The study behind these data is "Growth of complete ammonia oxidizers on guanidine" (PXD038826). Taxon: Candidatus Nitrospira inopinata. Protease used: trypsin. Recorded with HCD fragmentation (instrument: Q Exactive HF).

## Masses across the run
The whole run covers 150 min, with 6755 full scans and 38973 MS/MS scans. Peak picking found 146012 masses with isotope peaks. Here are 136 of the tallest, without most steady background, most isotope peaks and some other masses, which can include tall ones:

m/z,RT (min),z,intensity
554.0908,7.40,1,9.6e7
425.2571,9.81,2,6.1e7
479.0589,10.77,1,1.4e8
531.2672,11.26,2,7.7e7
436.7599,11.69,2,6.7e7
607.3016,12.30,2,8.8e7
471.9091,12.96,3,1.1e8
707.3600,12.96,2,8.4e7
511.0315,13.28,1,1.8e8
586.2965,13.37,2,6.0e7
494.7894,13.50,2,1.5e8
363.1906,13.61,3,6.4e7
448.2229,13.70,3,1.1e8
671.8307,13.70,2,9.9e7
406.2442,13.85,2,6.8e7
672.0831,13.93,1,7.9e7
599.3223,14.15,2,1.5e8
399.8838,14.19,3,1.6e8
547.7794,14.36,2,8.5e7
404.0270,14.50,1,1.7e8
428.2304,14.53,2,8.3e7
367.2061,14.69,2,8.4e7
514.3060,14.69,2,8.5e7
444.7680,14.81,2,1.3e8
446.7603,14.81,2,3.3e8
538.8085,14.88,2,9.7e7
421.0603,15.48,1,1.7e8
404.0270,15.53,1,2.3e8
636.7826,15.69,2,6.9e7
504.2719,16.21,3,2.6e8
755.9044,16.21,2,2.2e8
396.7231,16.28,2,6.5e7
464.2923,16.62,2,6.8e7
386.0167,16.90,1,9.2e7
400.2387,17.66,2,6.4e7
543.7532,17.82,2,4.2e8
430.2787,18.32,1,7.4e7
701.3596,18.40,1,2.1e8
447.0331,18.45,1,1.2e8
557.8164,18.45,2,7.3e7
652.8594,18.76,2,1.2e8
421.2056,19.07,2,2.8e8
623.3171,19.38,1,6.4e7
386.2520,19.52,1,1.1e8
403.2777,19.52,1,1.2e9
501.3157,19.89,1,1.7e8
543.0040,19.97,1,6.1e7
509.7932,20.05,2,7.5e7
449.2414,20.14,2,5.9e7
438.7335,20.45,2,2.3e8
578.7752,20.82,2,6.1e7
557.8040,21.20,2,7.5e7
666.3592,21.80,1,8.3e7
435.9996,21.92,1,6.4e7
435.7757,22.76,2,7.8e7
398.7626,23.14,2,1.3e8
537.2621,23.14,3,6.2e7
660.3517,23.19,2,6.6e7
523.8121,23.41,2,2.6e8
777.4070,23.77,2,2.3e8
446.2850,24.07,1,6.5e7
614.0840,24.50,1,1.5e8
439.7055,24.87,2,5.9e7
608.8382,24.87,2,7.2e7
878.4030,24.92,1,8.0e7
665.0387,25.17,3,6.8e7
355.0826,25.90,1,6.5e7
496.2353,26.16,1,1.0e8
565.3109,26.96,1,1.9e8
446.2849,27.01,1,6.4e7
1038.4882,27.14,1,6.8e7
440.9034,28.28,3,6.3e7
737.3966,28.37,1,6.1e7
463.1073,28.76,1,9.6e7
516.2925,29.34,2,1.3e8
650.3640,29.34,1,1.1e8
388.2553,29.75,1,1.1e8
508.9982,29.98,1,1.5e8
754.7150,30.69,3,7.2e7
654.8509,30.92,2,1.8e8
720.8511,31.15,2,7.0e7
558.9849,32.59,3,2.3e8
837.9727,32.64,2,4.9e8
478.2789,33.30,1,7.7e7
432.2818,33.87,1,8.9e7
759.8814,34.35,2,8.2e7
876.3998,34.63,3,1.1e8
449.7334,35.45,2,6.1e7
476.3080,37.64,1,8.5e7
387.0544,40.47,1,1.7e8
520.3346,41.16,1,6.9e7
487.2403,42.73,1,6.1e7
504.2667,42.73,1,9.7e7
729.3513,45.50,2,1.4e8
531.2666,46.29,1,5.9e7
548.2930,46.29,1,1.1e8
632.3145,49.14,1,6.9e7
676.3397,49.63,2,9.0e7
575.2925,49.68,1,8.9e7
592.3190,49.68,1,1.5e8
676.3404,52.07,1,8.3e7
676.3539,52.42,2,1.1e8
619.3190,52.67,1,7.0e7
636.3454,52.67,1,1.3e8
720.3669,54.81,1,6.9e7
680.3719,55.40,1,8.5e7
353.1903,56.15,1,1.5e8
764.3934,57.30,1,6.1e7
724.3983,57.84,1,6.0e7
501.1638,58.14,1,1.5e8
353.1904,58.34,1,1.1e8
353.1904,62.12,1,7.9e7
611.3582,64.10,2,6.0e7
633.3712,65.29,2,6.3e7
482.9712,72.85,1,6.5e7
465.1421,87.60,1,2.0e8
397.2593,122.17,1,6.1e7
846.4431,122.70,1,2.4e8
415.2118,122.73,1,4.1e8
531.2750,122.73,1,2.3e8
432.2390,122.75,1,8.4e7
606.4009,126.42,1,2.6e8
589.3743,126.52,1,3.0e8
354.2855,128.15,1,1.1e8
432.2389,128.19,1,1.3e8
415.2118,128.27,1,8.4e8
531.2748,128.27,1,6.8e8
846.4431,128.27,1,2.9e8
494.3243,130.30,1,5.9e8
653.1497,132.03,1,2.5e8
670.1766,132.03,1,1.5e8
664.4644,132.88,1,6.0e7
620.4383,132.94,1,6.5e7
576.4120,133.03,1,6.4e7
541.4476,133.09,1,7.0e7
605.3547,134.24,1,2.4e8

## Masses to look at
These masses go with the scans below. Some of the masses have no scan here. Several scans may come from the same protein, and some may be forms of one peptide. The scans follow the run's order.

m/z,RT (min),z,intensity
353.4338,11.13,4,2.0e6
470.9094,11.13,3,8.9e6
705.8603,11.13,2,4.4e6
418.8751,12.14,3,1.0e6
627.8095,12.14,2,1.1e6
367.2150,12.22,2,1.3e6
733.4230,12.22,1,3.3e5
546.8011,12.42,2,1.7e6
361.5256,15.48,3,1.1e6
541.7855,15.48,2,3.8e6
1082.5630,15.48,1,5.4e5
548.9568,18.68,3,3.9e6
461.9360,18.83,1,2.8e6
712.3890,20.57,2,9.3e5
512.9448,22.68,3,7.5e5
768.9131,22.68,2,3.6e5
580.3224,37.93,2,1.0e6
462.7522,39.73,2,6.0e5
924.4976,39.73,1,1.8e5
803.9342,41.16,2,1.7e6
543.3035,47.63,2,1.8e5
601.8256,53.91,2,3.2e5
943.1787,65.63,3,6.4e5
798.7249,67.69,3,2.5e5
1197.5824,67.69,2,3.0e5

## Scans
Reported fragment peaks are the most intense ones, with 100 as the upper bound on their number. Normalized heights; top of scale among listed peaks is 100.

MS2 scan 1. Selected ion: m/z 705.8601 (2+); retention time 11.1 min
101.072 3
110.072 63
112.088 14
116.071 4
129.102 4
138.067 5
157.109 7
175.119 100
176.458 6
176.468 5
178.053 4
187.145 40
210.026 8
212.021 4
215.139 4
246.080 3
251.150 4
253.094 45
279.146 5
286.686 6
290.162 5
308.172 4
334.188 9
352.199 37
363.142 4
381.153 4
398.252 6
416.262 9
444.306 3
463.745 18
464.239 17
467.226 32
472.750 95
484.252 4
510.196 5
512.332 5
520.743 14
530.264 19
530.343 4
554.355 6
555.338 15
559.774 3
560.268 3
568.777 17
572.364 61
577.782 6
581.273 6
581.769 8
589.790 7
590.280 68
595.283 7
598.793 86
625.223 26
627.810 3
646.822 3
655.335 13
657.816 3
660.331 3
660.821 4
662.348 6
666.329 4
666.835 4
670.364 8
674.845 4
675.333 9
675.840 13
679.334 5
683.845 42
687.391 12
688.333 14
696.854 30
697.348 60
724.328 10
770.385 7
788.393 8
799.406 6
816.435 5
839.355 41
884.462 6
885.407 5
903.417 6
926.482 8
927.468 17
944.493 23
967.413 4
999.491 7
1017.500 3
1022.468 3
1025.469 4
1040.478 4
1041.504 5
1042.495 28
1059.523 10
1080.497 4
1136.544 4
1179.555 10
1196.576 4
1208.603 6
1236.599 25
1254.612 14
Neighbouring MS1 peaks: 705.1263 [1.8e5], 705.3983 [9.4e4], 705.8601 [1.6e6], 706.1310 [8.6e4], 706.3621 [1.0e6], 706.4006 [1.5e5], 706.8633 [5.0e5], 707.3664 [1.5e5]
Peak identities: 101.072 = imm(Q); 110.072 = imm(H); 112.088 = imm(R-NH3); 157.109 = y1-H2O; 175.119 = y1; 187.145 = a2; 215.139 = b2; 251.150 = IH internal; 253.094 = HD internal; 334.188 = b3-H2O; 352.199 = b3; 381.153 = HDQ internal; 398.252 = QLR internal; 444.306 = y3; 463.745 = y7-H2O++; 464.239 = y7-NH3++; 467.226 = b4; 472.750 = y7++; 510.196 = HDQE internal; 530.264 = y8++; 554.355 = y4-H2O; 555.338 = y4-NH3; 572.364 = y4; 589.790 = y9-H2O++; 590.280 = y9-NH3++; 595.283 = b5; 598.793 = y9++; 646.822 = y10-NH3++; 655.335 = y10++; 670.364 = y5-NH3; 687.391 = y5; 696.854 = prec-H2O++; 697.348 = prec-NH3++; 724.328 = b6; 799.406 = y6-NH3; 816.435 = y6; 839.355 = b7; 926.482 = y7-H2O; 927.468 = y7-NH3; 944.493 = y7; 967.413 = b8; 1041.504 = y8-H2O; 1042.495 = y8-NH3; 1059.523 = y8; 1080.497 = b9; 1179.555 = y9-NH3; 1196.576 = y9; 1208.603 = a10; 1236.599 = b10
Likeliest peptide: TIHDQEDQLRR (0.99)
From: Putative Outer membrane efflux protein (NITINOP_3265, A0A0S4KXZ3, Candidatus Nitrospira)

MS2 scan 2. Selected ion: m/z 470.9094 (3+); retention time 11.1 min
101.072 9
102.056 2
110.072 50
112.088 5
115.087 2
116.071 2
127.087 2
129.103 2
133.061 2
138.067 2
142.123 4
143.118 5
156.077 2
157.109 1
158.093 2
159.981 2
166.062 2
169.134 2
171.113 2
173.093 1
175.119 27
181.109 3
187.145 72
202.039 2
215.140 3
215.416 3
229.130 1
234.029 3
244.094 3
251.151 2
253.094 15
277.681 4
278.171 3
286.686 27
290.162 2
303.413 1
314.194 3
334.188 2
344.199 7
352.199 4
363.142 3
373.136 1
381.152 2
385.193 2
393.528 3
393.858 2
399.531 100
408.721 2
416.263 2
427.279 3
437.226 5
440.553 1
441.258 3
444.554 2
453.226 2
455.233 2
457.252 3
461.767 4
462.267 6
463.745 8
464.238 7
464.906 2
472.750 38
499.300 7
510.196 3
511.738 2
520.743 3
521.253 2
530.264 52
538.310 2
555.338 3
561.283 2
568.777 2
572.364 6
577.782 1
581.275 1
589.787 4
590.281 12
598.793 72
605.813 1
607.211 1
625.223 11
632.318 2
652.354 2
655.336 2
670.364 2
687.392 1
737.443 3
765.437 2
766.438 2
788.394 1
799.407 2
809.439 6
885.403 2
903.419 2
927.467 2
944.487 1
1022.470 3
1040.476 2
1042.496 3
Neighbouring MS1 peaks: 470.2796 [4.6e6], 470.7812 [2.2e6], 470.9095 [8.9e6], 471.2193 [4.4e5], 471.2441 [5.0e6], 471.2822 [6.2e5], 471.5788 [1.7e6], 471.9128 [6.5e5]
The same neutral mass as scan 1, in a different charge state and at about the same time. The peaks in common include that scan's y1, y4, y5, y7, y7++, y8++, y9++ and y10++.
Peak identities: 101.072 = imm(Q); 102.056 = imm(E); 110.072 = imm(H); 112.088 = imm(R-NH3); 157.109 = y1-H2O; 158.093 = y1-NH3; 175.119 = y1; 187.145 = a2; 215.140 = b2; 244.094 = DQ internal; 251.151 = IH internal; 253.094 = HD internal; 278.171 = y4-NH3++; 286.686 = y4++; 314.194 = y2-NH3; 334.188 = b3-H2O; 344.199 = y5++; 352.199 = b3; 373.136 = DQE internal; 381.152 = HDQ internal; 399.531 = y9+++; 408.721 = y6++; 427.279 = y3-NH3; 437.226 = y10+++; 463.745 = y7-H2O++; 464.238 = y7-NH3++; 464.906 = prec-H2O+++; 472.750 = y7++; 510.196 = HDQE internal; 521.253 = y8-H2O++; 530.264 = y8++; 555.338 = y4-NH3; 572.364 = y4; 589.787 = y9-H2O++; 590.281 = y9-NH3++; 598.793 = y9++; 655.336 = y10++; 670.364 = y5-NH3; 687.392 = y5; 799.407 = y6-NH3; 927.467 = y7-NH3; 944.487 = y7; 1042.496 = y8-NH3
Likeliest peptide: TIHDQEDQLRR (0.99)
From: Putative Outer membrane efflux protein (NITINOP_3265, A0A0S4KXZ3, Candidatus Nitrospira)

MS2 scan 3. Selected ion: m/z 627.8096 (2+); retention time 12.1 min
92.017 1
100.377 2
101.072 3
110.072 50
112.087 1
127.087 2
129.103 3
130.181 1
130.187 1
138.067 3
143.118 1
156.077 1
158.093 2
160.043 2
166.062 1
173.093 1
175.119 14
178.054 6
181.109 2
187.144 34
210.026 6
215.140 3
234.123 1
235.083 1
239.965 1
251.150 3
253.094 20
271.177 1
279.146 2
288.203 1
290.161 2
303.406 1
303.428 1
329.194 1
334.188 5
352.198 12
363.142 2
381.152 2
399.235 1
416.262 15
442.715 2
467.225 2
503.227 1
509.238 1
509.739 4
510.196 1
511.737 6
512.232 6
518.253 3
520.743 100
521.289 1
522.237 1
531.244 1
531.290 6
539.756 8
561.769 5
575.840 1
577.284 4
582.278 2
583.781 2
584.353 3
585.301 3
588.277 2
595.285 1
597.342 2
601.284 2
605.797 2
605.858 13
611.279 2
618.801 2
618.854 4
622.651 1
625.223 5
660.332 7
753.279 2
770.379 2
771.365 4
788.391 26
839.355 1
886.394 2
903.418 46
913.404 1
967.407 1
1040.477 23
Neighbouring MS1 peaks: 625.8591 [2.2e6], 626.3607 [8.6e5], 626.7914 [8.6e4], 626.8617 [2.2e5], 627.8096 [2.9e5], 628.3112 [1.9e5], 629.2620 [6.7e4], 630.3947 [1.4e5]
Compared with scan 1, this peptide measures about 156.10 Da lighter. Recurring here: that scan's b2, b3, b4, b5, b7, b8 and y1. Moved by the same mass: scan 1's y3 to 288.203 (y2 here), y4 to 416.262 (y3 here), y5 to 531.290 (y4 here), y6 to 660.332 (y5 here), y7 to 788.391 (y6 here).
Peak identities: 101.072 = imm(Q); 110.072 = imm(H); 112.087 = imm(R-NH3); 158.093 = y1-NH3; 175.119 = y1; 187.144 = a2; 215.140 = b2; 251.150 = IH internal; 253.094 = HD internal; 271.177 = y2-NH3; 288.203 = y2; 334.188 = b3-H2O; 352.198 = b3; 381.152 = HDQ internal; 399.235 = y3-NH3; 416.262 = y3; 467.225 = b4; 510.196 = HDQE internal; 511.737 = y8-H2O++; 512.232 = y8-NH3++; 520.743 = y8++; 531.290 = y4; 577.284 = y9++; 595.285 = b5; 618.801 = prec-H2O++; 660.332 = y5; 770.379 = y6-H2O; 771.365 = y6-NH3; 788.391 = y6; 839.355 = b7; 886.394 = y7-NH3; 903.418 = y7; 967.407 = b8; 1040.477 = y8
Likeliest peptide: TIHDQEDQLR (0.99)
From: Putative Outer membrane efflux protein (NITINOP_3265, A0A0S4KXZ3, Candidatus Nitrospira)

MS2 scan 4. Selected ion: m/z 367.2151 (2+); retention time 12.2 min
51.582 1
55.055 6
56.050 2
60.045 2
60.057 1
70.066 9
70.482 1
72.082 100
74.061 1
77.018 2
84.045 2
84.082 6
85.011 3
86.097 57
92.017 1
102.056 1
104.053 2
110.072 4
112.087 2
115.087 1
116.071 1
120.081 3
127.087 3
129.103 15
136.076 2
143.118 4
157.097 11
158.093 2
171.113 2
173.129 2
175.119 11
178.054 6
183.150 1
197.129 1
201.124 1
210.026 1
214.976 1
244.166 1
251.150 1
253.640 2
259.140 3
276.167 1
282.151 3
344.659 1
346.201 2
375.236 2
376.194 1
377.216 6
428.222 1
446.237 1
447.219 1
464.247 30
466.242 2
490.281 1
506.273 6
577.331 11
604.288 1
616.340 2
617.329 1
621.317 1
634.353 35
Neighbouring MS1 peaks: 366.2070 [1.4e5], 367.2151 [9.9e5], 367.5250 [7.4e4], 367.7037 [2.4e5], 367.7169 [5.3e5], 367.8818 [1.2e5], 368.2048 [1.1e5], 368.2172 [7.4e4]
Peak identities: 60.045 = imm(S); 72.082 = imm(V); 74.061 = imm(T); 86.097 = imm(L/I); 112.087 = imm(R-NH3); 129.103 = a2; 143.118 = GL-CO internal; 157.097 = b2; 158.093 = y1-NH3; 171.113 = GL internal; 173.129 = LS-CO internal; 175.119 = y1; 201.124 = LS internal; 259.140 = y2-NH3; 276.167 = y2; 377.216 = y3; 446.237 = y4-H2O; 447.219 = y4-NH3; 464.247 = y4; 577.331 = y5; 616.340 = y6-H2O; 617.329 = y6-NH3; 634.353 = y6
Likeliest peptide: VGLSTTR (0.99)
From: Putative Outer membrane efflux protein (NITINOP_3265, A0A0S4KXZ3, Candidatus Nitrospira)

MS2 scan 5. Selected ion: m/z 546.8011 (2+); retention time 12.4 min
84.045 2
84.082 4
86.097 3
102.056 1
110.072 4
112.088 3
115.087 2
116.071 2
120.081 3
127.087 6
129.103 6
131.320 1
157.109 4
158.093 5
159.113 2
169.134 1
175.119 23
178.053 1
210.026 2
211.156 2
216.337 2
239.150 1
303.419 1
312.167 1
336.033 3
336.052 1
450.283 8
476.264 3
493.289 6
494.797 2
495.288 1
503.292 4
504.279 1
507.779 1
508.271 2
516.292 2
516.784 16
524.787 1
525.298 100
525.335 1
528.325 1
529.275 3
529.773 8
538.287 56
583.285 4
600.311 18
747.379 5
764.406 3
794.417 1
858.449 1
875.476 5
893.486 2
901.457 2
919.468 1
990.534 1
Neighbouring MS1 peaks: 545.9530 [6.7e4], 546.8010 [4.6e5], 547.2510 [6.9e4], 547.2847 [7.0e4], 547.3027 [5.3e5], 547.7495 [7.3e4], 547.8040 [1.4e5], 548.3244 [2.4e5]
Peak identities: 84.045 = imm(Q-NH3); 112.088 = imm(R-NH3); 120.081 = imm(F); 157.109 = y1-H2O; 158.093 = y1-NH3; 175.119 = y1; 239.150 = b2-NH3; 476.264 = y3-NH3; 493.289 = y3; 538.287 = prec-NH3++; 583.285 = b5-NH3; 600.311 = b5; 747.379 = b6; 901.457 = b7-NH3; 919.468 = y7-NH3
Likeliest peptide: RVQTDFK[Carbamyl]R (0.40)
From: Putative Outer membrane efflux protein (NITINOP_3265, A0A0S4KXZ3, Candidatus Nitrospira), if the peptide is right

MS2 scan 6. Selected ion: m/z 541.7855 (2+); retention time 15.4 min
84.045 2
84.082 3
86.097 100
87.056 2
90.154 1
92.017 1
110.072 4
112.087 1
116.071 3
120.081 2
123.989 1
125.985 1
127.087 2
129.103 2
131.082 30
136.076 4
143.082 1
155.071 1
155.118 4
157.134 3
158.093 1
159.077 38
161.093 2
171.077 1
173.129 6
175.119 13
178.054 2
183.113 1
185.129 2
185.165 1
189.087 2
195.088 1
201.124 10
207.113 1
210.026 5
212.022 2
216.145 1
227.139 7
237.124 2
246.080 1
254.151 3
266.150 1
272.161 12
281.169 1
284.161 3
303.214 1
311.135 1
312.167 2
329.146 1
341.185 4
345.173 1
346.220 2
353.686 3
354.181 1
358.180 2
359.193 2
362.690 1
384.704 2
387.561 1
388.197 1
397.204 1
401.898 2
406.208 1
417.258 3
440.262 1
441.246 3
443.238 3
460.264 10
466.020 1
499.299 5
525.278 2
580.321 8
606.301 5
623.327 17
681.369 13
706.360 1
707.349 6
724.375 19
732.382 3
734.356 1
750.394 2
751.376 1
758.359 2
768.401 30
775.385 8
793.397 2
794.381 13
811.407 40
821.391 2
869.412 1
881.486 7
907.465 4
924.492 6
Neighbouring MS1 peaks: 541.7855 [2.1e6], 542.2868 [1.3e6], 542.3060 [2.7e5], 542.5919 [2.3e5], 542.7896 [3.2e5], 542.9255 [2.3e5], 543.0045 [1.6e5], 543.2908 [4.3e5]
Peak identities: 86.097 = imm(L/I); 87.056 = imm(N); 112.087 = imm(R-NH3); 131.082 = a2; 136.076 = imm(Y); 157.134 = AL-CO internal; 158.093 = y1-NH3; 159.077 = b2; 161.093 = ST-CO internal; 171.077 = ST-H2O internal; 173.129 = LS-CO internal; 175.119 = y1; 183.113 = LS-H2O internal; 185.129 = AL internal; 189.087 = ST internal; 201.124 = LS internal; 254.151 = b3-H2O; 272.161 = b3; 312.167 = y4++; 341.185 = b4-H2O; 346.220 = y2; 353.686 = y5-H2O++; 354.181 = y5-NH3++; 359.193 = b4; 362.690 = y5++; 397.204 = y6-H2O++; 406.208 = y6++; 443.238 = y3-NH3; 460.264 = y3; 606.301 = y4-NH3; 623.327 = y4; 706.360 = y5-H2O; 707.349 = y5-NH3; 724.375 = y5; 793.397 = y6-H2O; 794.381 = y6-NH3; 811.407 = y6; 907.465 = y7-NH3; 924.492 = y7
Likeliest peptide: SALSTYNK[Carbamyl]R (0.80)
From: Putative Outer membrane efflux protein (NITINOP_3265, A0A0S4KXZ3, Candidatus Nitrospira), if the peptide is right

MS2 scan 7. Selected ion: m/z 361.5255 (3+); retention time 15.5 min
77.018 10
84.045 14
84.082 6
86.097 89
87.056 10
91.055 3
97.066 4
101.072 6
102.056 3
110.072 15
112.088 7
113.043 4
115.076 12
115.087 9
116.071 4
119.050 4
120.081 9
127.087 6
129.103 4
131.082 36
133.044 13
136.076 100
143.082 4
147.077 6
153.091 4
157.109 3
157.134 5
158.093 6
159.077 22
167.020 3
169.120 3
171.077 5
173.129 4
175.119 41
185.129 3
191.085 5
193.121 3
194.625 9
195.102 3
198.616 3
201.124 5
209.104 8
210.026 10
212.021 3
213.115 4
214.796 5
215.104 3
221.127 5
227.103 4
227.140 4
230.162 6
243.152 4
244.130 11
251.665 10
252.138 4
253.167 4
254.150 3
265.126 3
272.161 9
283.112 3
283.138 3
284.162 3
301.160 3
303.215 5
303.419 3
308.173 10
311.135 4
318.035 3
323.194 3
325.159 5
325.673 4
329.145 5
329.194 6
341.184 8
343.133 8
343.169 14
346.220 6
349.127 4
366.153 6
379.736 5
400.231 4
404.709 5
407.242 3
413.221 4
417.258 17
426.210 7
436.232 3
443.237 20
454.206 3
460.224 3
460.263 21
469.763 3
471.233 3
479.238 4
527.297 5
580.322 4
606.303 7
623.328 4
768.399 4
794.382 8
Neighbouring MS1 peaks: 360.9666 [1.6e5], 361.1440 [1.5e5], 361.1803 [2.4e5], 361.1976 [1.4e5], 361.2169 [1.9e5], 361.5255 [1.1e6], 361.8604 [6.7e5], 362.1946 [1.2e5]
Peak identities: 86.097 = imm(L/I); 87.056 = imm(N); 112.088 = imm(R-NH3); 131.082 = a2; 136.076 = imm(Y); 157.109 = y1-H2O; 157.134 = AL-CO internal; 158.093 = y1-NH3; 159.077 = b2; 173.129 = LS-CO internal; 175.119 = y1; 185.129 = AL internal; 201.124 = LS internal; 254.150 = b3-H2O; 272.161 = b3; 329.194 = y2-NH3; 341.184 = b4-H2O; 346.220 = y2; 443.237 = y3-NH3; 460.263 = y3; 606.303 = y4-NH3; 623.328 = y4; 794.382 = y6-NH3
Likeliest peptide: SALSTYNK[Carbamyl]R (0.90)
From: Putative Outer membrane efflux protein (NITINOP_3265, A0A0S4KXZ3, Candidatus Nitrospira)

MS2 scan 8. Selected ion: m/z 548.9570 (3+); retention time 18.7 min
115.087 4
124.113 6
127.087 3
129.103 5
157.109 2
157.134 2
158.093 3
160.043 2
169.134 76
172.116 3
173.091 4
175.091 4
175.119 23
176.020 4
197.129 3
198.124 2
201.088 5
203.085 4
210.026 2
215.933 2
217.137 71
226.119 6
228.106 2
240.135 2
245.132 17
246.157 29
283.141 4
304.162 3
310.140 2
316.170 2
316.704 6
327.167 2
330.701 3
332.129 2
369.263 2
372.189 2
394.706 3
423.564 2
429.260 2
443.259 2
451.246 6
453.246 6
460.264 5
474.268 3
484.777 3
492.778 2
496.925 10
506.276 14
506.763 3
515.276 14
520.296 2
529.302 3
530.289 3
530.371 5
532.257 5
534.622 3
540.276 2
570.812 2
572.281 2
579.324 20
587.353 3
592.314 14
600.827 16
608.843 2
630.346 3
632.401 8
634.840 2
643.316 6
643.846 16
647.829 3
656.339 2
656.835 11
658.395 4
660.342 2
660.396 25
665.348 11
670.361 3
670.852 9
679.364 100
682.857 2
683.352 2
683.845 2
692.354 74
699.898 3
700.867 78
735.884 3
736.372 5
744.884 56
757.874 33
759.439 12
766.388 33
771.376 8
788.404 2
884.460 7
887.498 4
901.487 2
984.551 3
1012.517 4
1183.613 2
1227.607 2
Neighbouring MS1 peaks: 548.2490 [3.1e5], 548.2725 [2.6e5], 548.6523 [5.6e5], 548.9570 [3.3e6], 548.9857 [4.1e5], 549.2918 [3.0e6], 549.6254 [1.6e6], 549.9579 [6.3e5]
Peak identities: 157.109 = y1-H2O; 158.093 = y1-NH3; 173.091 = AE-CO internal; 175.091 = MA-CO internal; 175.119 = y1; 201.088 = AE internal; 203.085 = MA internal; 217.137 = a2; 245.132 = b2; 304.162 = y2; 316.170 = b3; 332.129 = MAE internal; 372.189 = AEK[Carbamyl] internal; 394.706 = y6++; 451.246 = y7++; 460.264 = y3; 506.276 = y8-H2O++; 506.763 = y8-NH3++; 515.276 = y8++; 572.281 = y4-NH3; 592.314 = y9-NH3++; 600.827 = y9++; 643.316 = y5-NH3; 656.339 = y10-H2O++; 656.835 = y10-NH3++; 660.342 = y5; 665.348 = y10++; 692.354 = y11-NH3++; 700.867 = y11++; 757.874 = y12-NH3++; 766.388 = y12++; 771.376 = y6-NH3; 788.404 = y6; 884.460 = y7-NH3; 901.487 = y7; 1012.517 = y8-NH3; 1183.613 = y9-NH3
Likeliest peptide: IMAEK[Carbamyl]QLQAERER (0.90)
From: Putative Outer membrane efflux protein (NITINOP_3265, A0A0S4KXZ3, Candidatus Nitrospira)

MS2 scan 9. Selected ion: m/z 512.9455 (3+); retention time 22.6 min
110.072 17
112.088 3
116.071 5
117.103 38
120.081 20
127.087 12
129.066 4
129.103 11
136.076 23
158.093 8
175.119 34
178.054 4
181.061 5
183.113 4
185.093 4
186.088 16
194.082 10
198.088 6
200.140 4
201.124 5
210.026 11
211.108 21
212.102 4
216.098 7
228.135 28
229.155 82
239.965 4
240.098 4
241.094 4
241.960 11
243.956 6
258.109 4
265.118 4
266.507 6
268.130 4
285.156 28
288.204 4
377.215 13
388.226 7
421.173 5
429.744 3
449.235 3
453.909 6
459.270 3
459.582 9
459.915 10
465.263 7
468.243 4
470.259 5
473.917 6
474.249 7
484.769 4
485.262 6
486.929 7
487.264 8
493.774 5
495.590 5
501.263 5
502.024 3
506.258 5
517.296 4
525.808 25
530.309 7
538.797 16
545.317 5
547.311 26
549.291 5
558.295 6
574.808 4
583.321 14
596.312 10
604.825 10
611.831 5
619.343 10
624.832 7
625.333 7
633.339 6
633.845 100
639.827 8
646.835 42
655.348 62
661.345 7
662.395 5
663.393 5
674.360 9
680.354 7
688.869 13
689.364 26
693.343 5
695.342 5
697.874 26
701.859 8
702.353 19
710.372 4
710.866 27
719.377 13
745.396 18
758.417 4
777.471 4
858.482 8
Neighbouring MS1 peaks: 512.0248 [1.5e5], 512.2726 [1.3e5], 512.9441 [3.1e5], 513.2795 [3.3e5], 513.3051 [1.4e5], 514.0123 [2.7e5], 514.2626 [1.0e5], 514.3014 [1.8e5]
Peak identities: 112.088 = imm(R-NH3); 120.081 = imm(F); 158.093 = y1-NH3; 175.119 = y1; 200.140 = a2; 211.108 = b2-NH3; 228.135 = b2; 377.215 = y3; 388.226 = y6++; 465.263 = y7-NH3++; 506.258 = y4; 538.797 = y8-NH3++; 547.311 = y8++; 596.312 = y9-NH3++; 604.825 = y9++; 619.343 = y5; 646.835 = y10-NH3++; 655.348 = y10++; 710.372 = y11-H2O++; 710.866 = y11-NH3++; 719.377 = y11++; 758.417 = y6-NH3
Likeliest peptide: VQTDFK[Carbamyl]RIETTR (0.85)
From: Putative Outer membrane efflux protein (NITINOP_3265, A0A0S4KXZ3, Candidatus Nitrospira)

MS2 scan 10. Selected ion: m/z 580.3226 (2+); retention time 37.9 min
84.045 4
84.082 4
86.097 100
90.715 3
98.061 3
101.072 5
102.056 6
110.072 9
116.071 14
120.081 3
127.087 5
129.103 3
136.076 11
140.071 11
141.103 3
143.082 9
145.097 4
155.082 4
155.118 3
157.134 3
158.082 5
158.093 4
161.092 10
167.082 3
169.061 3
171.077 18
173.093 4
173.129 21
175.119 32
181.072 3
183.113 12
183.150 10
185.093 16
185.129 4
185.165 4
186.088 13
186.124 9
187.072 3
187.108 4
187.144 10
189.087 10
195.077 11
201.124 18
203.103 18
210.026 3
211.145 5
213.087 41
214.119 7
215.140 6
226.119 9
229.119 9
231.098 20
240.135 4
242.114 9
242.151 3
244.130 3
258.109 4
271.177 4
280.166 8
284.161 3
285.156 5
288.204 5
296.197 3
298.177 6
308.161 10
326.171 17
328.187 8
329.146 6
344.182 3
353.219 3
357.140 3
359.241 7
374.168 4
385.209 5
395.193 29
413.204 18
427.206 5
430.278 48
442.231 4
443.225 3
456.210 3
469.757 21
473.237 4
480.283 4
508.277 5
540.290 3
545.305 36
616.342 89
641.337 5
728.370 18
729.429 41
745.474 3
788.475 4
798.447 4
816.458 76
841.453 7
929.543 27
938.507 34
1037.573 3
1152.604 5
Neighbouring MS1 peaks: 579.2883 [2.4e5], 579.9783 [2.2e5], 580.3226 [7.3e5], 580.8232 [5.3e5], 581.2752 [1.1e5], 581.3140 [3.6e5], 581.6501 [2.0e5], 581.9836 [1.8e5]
Peak identities: 84.045 = imm(E-H2O); 86.097 = imm(L/I); 102.056 = a1; 143.082 = AA internal; 157.134 = LA-CO internal; 158.093 = y1-NH3; 173.129 = LS-CO internal; 175.119 = y1; 183.113 = LS-H2O internal; 185.129 = LA internal; 187.072 = AD internal; 187.144 = TL-CO internal; 201.124 = LS internal; 203.103 = a2; 213.087 = b2-H2O; 215.140 = TL internal; 231.098 = b2; 258.109 = ADA internal; 271.177 = y2-NH3; 288.204 = y2; 326.171 = b3-H2O; 329.146 = ADAA internal; 344.182 = b3; 359.241 = y3; 413.204 = b4-H2O; 430.278 = y4; 545.305 = y5; 616.342 = y6; 729.429 = y7; 798.447 = y8-H2O; 816.458 = y8; 929.543 = y9
Likeliest peptide: ETLSLADAALR (0.99)
From: Putative Outer membrane efflux protein (NITINOP_3265, A0A0S4KXZ3, Candidatus Nitrospira)

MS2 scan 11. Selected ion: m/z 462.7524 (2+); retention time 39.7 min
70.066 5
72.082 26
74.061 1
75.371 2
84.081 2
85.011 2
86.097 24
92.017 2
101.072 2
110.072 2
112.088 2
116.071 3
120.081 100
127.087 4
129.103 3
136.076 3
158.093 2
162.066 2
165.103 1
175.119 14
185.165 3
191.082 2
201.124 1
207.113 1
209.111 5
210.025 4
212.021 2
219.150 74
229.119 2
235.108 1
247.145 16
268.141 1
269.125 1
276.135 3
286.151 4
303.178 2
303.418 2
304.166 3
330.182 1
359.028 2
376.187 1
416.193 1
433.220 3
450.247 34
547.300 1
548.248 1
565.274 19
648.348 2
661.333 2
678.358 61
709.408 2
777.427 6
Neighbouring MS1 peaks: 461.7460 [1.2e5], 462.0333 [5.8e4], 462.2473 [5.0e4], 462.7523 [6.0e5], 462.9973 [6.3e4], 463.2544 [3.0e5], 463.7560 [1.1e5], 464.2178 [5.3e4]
Peak identities: 72.082 = imm(V); 86.097 = imm(L/I); 101.072 = imm(Q); 112.088 = imm(R-NH3); 120.081 = imm(F); 158.093 = y1-NH3; 175.119 = y1; 201.124 = LD-CO internal; 219.150 = a2; 229.119 = LD internal; 247.145 = b2; 276.135 = FQ internal; 286.151 = y2-NH3; 303.178 = y2; 376.187 = LDF internal; 433.220 = y3-NH3; 450.247 = y3; 548.248 = y4-NH3; 565.274 = y4; 661.333 = y5-NH3; 678.358 = y5; 777.427 = y6
Likeliest peptide: FVLDFQR (0.99)
From: Putative Outer membrane efflux protein (NITINOP_3265, A0A0S4KXZ3, Candidatus Nitrospira)

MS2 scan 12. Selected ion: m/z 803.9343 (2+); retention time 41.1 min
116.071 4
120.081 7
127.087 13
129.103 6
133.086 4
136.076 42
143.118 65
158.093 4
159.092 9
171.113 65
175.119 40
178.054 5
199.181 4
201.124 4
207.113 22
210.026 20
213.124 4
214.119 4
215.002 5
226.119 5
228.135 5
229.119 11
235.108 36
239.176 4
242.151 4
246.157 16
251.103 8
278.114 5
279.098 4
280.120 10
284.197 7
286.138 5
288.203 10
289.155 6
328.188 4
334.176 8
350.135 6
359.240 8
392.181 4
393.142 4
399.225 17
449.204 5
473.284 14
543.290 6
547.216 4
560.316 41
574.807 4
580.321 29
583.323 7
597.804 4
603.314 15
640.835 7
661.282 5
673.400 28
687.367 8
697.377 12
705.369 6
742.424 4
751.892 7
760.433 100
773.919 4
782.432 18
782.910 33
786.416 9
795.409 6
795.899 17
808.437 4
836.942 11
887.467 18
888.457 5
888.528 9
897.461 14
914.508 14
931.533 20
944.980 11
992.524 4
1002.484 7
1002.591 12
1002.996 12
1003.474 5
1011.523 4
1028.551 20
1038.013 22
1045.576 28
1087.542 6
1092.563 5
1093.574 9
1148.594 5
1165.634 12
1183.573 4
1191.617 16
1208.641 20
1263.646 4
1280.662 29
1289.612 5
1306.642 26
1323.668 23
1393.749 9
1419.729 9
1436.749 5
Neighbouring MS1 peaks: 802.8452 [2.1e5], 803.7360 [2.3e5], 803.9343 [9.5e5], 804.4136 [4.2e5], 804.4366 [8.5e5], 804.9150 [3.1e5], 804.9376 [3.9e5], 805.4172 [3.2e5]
Peak identities: 136.076 = imm(Y); 143.118 = a2; 158.093 = y1-NH3; 171.113 = b2; 175.119 = y1; 201.124 = SL internal; 228.135 = NL internal; 229.119 = ID internal; 246.157 = y2; 251.103 = DY-CO internal; 278.114 = YN internal; 279.098 = DY internal; 284.197 = b3; 328.188 = VID internal; 359.240 = y3; 392.181 = IDY internal; 393.142 = DYN internal; 399.225 = b4; 473.284 = y4; 543.290 = y5-NH3; 560.316 = y5; 673.400 = y6; 742.424 = y7-H2O; 760.433 = y7; 914.508 = y8-NH3; 931.533 = y8; 1028.551 = y9-NH3; 1045.576 = y9; 1191.617 = y10-NH3; 1208.641 = y10; 1306.642 = y11-NH3; 1323.668 = y11; 1419.729 = y12-NH3; 1436.749 = y12
Likeliest peptide: AVIDYNK[Carbamyl]SLSNLAR (0.90)
From: Putative Outer membrane efflux protein (NITINOP_3265, A0A0S4KXZ3, Candidatus Nitrospira)

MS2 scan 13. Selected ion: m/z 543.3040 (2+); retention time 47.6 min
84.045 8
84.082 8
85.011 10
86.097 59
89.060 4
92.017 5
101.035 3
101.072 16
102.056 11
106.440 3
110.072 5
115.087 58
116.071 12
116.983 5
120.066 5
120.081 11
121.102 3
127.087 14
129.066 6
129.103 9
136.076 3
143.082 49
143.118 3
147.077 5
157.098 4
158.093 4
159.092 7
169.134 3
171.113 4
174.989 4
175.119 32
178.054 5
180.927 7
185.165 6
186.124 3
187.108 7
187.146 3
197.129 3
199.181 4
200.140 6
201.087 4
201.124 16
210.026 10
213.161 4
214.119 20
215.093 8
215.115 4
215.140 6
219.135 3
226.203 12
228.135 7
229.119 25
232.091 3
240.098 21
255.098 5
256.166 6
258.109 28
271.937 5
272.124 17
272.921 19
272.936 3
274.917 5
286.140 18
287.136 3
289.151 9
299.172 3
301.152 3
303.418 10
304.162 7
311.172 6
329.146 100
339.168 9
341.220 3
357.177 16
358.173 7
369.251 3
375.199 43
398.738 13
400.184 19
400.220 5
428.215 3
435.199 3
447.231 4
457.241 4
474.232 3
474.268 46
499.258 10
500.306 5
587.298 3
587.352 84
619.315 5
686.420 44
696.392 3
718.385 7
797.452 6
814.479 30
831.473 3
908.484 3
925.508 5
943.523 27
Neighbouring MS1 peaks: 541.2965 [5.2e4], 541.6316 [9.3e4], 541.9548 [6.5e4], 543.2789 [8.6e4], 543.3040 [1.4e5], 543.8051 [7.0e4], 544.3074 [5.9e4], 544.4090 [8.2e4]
Peak identities: 84.045 = imm(E-H2O); 86.097 = imm(L/I); 101.072 = imm(Q); 102.056 = imm(E); 115.087 = a1; 143.082 = b1; 143.118 = VA-CO internal; 158.093 = y1-NH3; 171.113 = VA internal; 175.119 = y1; 185.165 = VL-CO internal; 200.140 = QV-CO internal; 201.087 = AE internal; 213.161 = VL internal; 228.135 = QV internal; 240.098 = EQ-H2O internal; 258.109 = EQ internal; 272.124 = b2; 287.136 = y2-NH3; 304.162 = y2; 339.168 = EQV-H2O internal; 341.220 = QVL internal; 357.177 = EQV internal; 358.173 = y3-NH3; 375.199 = y3; 398.738 = y7-H2O++; 400.184 = b3; 457.241 = y4-NH3; 474.268 = y4; 587.352 = y5; 686.420 = y6; 797.452 = y7-NH3; 814.479 = y7; 925.508 = y8-H2O; 943.523 = y8
Likeliest peptide: [Carbamyl]-VEQVLVAER (0.90)
From: Putative Outer membrane efflux protein (NITINOP_3265, A0A0S4KXZ3, Candidatus Nitrospira)

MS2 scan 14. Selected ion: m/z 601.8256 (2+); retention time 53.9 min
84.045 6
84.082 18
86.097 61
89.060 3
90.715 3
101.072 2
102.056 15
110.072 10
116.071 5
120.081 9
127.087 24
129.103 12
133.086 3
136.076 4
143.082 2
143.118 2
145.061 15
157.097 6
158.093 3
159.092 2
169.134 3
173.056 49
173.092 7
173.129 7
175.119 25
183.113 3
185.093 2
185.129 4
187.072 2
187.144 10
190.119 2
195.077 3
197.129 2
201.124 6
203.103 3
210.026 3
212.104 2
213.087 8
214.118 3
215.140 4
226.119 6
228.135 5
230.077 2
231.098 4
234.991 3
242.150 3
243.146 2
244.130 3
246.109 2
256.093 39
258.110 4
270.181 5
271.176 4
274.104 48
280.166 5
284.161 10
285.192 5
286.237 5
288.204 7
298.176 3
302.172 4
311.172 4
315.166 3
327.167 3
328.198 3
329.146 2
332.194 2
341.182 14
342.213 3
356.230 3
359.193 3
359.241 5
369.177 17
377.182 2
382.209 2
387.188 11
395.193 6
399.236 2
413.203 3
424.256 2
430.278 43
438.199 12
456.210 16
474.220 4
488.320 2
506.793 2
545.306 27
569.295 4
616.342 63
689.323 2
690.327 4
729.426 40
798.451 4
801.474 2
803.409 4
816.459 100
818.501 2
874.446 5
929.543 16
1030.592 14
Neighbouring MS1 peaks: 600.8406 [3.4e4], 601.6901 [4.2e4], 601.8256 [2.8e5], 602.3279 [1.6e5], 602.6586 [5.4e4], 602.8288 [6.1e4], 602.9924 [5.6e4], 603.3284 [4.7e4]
Against scan 10, the neutral mass is about 43.01 Da heavier. The peaks in common include that scan's y2, y3, y4, y5, y6, y7, y8 and y9. Shifted by that mass: scan 10's b2 to 274.104, b3 to 387.188.
Peak identities: 84.045 = imm(E-H2O); 86.097 = imm(L/I); 102.056 = imm(E); 143.082 = AA internal; 145.061 = a1; 158.093 = y1-NH3; 173.056 = b1; 173.129 = LS-CO internal; 175.119 = y1; 183.113 = LS-H2O internal; 185.129 = LA internal; 187.072 = AD internal; 187.144 = TL-CO internal; 197.129 = TL-H2O internal; 201.124 = LS internal; 215.140 = TL internal; 246.109 = a2; 256.093 = b2-H2O; 258.110 = ADA internal; 271.176 = y2-NH3; 274.104 = b2; 284.161 = TLS-H2O internal; 288.204 = y2; 302.172 = TLS internal; 329.146 = ADAA internal; 342.213 = y3-NH3; 359.193 = a3; 359.241 = y3; 369.177 = b3-H2O; 387.188 = b3; 430.278 = y4; 456.210 = b4-H2O; 474.220 = b4; 506.793 = y10-H2O++; 545.306 = y5; 569.295 = b5-H2O; 616.342 = y6; 729.426 = y7; 798.451 = y8-H2O; 816.459 = y8; 929.543 = y9; 1030.592 = y10
Likeliest peptide: [Carbamyl]-ETLSLADAALR (0.90)
From: Putative Outer membrane efflux protein (NITINOP_3265, A0A0S4KXZ3, Candidatus Nitrospira)

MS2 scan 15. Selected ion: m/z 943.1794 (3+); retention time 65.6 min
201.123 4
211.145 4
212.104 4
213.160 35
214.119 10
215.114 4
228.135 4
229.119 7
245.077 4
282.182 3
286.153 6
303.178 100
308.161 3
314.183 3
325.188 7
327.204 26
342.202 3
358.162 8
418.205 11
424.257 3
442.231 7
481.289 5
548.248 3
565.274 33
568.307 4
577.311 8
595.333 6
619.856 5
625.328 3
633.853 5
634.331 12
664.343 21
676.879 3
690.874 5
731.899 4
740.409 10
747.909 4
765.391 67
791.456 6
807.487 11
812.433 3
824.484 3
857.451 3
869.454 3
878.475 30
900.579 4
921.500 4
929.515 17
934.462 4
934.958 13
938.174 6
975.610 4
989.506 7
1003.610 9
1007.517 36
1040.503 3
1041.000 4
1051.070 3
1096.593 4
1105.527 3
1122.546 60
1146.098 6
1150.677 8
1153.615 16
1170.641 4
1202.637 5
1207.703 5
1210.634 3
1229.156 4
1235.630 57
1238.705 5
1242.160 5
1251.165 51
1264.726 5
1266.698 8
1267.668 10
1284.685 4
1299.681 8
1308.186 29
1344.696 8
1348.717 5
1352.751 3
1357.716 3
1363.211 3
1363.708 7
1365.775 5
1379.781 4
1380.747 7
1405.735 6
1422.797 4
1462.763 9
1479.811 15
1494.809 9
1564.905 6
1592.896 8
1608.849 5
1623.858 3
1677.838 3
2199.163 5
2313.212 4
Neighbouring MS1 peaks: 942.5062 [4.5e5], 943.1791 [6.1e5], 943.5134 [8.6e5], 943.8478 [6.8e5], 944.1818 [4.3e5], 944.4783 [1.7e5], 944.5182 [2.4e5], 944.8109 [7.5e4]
Peak identities: 201.123 = TV internal; 211.145 = PL internal; 212.104 = NP internal; 213.160 = b2; 214.119 = VN internal; 228.135 = LN internal; 229.119 = LD internal; 245.077 = DE internal; 286.153 = y2-NH3; 303.178 = y2; 325.188 = NPL internal; 327.204 = b3; 342.202 = ILD internal; 358.162 = LDE internal; 418.205 = y3; 424.257 = b4; 481.289 = PLNR internal; 548.248 = y4-NH3; 565.274 = y4; 664.343 = y5; 731.899 = b15-NH3++; 740.409 = b15++; 765.391 = y6; 807.487 = b7; 878.475 = y7; 975.610 = a9; 989.506 = y8-H2O; 1003.610 = b9; 1007.517 = y8; 1105.527 = y9-NH3; 1122.546 = y9; 1146.098 = y21++; 1150.677 = b10; 1202.637 = y22++; 1207.703 = b11; 1235.630 = y10; 1242.160 = y23-H2O++; 1251.165 = y23++; 1264.726 = b12; 1299.681 = y24-NH3++; 1308.186 = y24++; 1348.717 = y11; 1357.716 = y25++; 1365.775 = b13; 1405.735 = y12; 1422.797 = b14; 1462.763 = y13; 1479.811 = b15; 1564.905 = a16; 1592.896 = b16; 1677.838 = y16
Likeliest peptide: IVNPLNRPVFGGTGGILDEITVFDQR (0.99)
From: Putative Outer membrane efflux protein (NITINOP_3265, A0A0S4KXZ3, Candidatus Nitrospira)

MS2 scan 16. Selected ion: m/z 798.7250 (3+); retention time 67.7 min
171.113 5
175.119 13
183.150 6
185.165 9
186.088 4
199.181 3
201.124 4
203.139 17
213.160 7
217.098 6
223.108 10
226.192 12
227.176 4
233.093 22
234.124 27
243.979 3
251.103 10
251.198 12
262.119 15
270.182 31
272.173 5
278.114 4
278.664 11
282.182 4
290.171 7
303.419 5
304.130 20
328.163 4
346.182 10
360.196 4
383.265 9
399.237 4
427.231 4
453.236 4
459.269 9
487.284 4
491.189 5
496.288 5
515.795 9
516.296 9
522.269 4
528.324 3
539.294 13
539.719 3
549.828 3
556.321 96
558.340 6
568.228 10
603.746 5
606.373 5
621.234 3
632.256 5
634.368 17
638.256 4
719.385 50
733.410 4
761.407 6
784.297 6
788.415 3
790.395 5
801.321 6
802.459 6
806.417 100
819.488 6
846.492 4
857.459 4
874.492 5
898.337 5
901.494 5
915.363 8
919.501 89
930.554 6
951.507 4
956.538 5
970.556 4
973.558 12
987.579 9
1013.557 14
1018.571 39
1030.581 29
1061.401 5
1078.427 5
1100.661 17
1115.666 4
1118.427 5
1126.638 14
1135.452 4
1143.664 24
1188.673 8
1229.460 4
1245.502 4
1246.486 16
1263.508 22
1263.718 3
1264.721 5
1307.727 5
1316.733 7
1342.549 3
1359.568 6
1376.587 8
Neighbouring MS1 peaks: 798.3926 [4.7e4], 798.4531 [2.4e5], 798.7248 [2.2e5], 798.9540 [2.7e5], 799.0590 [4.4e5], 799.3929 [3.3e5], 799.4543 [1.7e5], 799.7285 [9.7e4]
Peak identities: 171.113 = GL internal; 175.119 = y1; 185.165 = LV-CO internal; 186.088 = GAG internal; 201.124 = LS internal; 213.160 = LV internal; 223.108 = SY-CO internal; 233.093 = SY-H2O internal; 234.124 = a2; 251.103 = SY internal; 262.119 = b2; 270.182 = GLV internal; 278.114 = YN internal; 278.664 = y5++; 346.182 = y3; 360.196 = y6++; 383.265 = GLVL internal; 459.269 = y4; 491.189 = b5; 539.294 = y5-NH3; 556.321 = y5; 621.234 = b6-NH3; 638.256 = b6; 719.385 = y6; 784.297 = b7-NH3; 801.321 = b7; 806.417 = y7; 898.337 = b8-NH3; 901.494 = y8-H2O; 915.363 = b8; 919.501 = y8; 1018.571 = y9; 1061.401 = b9-NH3; 1078.427 = b9; 1118.427 = b10-NH3; 1135.452 = b10; 1188.673 = y11; 1245.502 = b12-H2O; 1246.486 = b12-NH3; 1263.508 = b12; 1316.733 = y13; 1359.568 = b13-NH3; 1376.587 = b13
Likeliest peptide: NFGGDFYNYGAGLVLSYPLGNR (0.99)
From: Putative Outer membrane efflux protein (NITINOP_3265, A0A0S4KXZ3, Candidatus Nitrospira)

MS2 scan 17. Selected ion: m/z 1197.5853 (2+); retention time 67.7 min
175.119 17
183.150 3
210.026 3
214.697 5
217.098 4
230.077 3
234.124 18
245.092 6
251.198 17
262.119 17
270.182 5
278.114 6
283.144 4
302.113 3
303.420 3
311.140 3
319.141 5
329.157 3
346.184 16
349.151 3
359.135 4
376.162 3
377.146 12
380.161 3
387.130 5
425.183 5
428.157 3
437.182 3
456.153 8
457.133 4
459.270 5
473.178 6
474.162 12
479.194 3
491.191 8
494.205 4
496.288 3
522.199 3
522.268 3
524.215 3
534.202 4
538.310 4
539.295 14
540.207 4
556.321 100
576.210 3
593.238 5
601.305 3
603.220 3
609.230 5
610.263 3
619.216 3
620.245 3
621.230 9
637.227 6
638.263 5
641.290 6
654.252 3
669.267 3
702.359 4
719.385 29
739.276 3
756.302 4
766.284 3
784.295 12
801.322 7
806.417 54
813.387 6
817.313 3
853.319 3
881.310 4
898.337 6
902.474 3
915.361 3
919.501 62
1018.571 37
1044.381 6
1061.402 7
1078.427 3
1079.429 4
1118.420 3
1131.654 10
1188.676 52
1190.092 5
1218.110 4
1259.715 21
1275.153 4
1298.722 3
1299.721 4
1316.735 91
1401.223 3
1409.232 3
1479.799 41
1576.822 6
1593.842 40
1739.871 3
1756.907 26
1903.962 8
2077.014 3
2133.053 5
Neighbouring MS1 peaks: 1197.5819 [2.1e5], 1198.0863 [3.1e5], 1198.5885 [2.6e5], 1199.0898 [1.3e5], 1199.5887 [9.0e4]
The same neutral mass as scan 16, in a different charge state and at about the same time. Recurring here: scan 16's y4, y5, y6, y7, y8, y9, y11 and y13.
Peak identities: 175.119 = y1; 230.077 = GGD internal; 234.124 = a2; 245.092 = b2-NH3; 262.119 = b2; 270.182 = GLV internal; 278.114 = YN internal; 283.144 = FY-CO internal; 302.113 = b3-NH3; 311.140 = FY internal; 319.141 = b3; 329.157 = y3-NH3; 346.184 = y3; 349.151 = YGAG internal; 359.135 = b4-NH3; 376.162 = b4; 377.146 = FGGD internal; 425.183 = FYN internal; 459.270 = y4; 473.178 = b5-H2O; 474.162 = b5-NH3; 491.191 = b5; 539.295 = y5-NH3; 540.207 = DFYN internal; 556.321 = y5; 610.263 = a6; 620.245 = b6-H2O; 621.230 = b6-NH3; 638.263 = b6; 702.359 = y6-NH3; 719.385 = y6; 784.295 = b7-NH3; 801.322 = b7; 806.417 = y7; 898.337 = b8-NH3; 902.474 = y8-NH3; 915.361 = b8; 919.501 = y8; 1018.571 = y9; 1061.402 = b9-NH3; 1078.427 = b9; 1079.429 = b9 13C; 1118.420 = b10-NH3; 1131.654 = y10; 1188.676 = y11; 1259.715 = y12; 1298.722 = y13-H2O; 1299.721 = y13-H2O 13C; 1316.735 = y13; 1479.799 = y14; 1576.822 = y15-NH3; 1593.842 = y15; 1739.871 = y16-NH3; 1756.907 = y16; 1903.962 = y17; 2133.053 = y20
Likeliest peptide: NFGGDFYNYGAGLVLSYPLGNR (0.99)
From: Putative Outer membrane efflux protein (NITINOP_3265, A0A0S4KXZ3, Candidatus Nitrospira)

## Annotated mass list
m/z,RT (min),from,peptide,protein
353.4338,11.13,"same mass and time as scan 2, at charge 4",TIHDQEDQLRR,Putative Outer membrane efflux protein (A0A0S4KXZ3)
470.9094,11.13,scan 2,TIHDQEDQLRR,Putative Outer membrane efflux protein (A0A0S4KXZ3)
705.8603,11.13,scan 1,TIHDQEDQLRR,Putative Outer membrane efflux protein (A0A0S4KXZ3)
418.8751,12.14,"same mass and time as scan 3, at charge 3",TIHDQEDQLR,Putative Outer membrane efflux protein (A0A0S4KXZ3)
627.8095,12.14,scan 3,TIHDQEDQLR,Putative Outer membrane efflux protein (A0A0S4KXZ3)
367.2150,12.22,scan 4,VGLSTTR,Putative Outer membrane efflux protein (A0A0S4KXZ3)
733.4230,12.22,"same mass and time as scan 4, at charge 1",VGLSTTR,Putative Outer membrane efflux protein (A0A0S4KXZ3)
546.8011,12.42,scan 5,RVQTDFK[Carbamyl]R (only a guess),"Putative Outer membrane efflux protein (A0A0S4KXZ3), if the peptide is right"
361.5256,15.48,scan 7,SALSTYNK[Carbamyl]R,Putative Outer membrane efflux protein (A0A0S4KXZ3)
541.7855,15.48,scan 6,SALSTYNK[Carbamyl]R (uncertain),"Putative Outer membrane efflux protein (A0A0S4KXZ3), if the peptide is right"
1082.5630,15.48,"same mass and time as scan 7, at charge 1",SALSTYNK[Carbamyl]R,Putative Outer membrane efflux protein (A0A0S4KXZ3)
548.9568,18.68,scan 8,IMAEK[Carbamyl]QLQAERER,Putative Outer membrane efflux protein (A0A0S4KXZ3)
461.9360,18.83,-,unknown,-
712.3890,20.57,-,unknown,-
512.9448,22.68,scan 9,VQTDFK[Carbamyl]RIETTR,Putative Outer membrane efflux protein (A0A0S4KXZ3)
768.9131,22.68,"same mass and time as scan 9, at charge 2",VQTDFK[Carbamyl]RIETTR,Putative Outer membrane efflux protein (A0A0S4KXZ3)
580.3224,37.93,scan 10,ETLSLADAALR,Putative Outer membrane efflux protein (A0A0S4KXZ3)
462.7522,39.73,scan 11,FVLDFQR,Putative Outer membrane efflux protein (A0A0S4KXZ3)
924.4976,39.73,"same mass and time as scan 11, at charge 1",FVLDFQR,Putative Outer membrane efflux protein (A0A0S4KXZ3)
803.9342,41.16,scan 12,AVIDYNK[Carbamyl]SLSNLAR,Putative Outer membrane efflux protein (A0A0S4KXZ3)
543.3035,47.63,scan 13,[Carbamyl]-VEQVLVAER,Putative Outer membrane efflux protein (A0A0S4KXZ3)
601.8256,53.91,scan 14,[Carbamyl]-ETLSLADAALR,Putative Outer membrane efflux protein (A0A0S4KXZ3)
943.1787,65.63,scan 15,IVNPLNRPVFGGTGGILDEITVFDQR,Putative Outer membrane efflux protein (A0A0S4KXZ3)
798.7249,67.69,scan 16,NFGGDFYNYGAGLVLSYPLGNR,Putative Outer membrane efflux protein (A0A0S4KXZ3)
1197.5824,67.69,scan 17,NFGGDFYNYGAGLVLSYPLGNR,Putative Outer membrane efflux protein (A0A0S4KXZ3)

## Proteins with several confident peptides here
- Scans 1, 2, 3, 4, 7, 8, 9, 10, 11, 12, 13, 14, 15, 16 and 17: 12 peptides of Putative Outer membrane efflux protein (NITINOP_3265, A0A0S4KXZ3, Candidatus Nitrospira). These scans cover residues 47-57, 99-124, 273-292, 383-413, 442-453, 457-469, 472-485 and 497-510 of its 524 residues. Scans 5 and 6 may belong here too.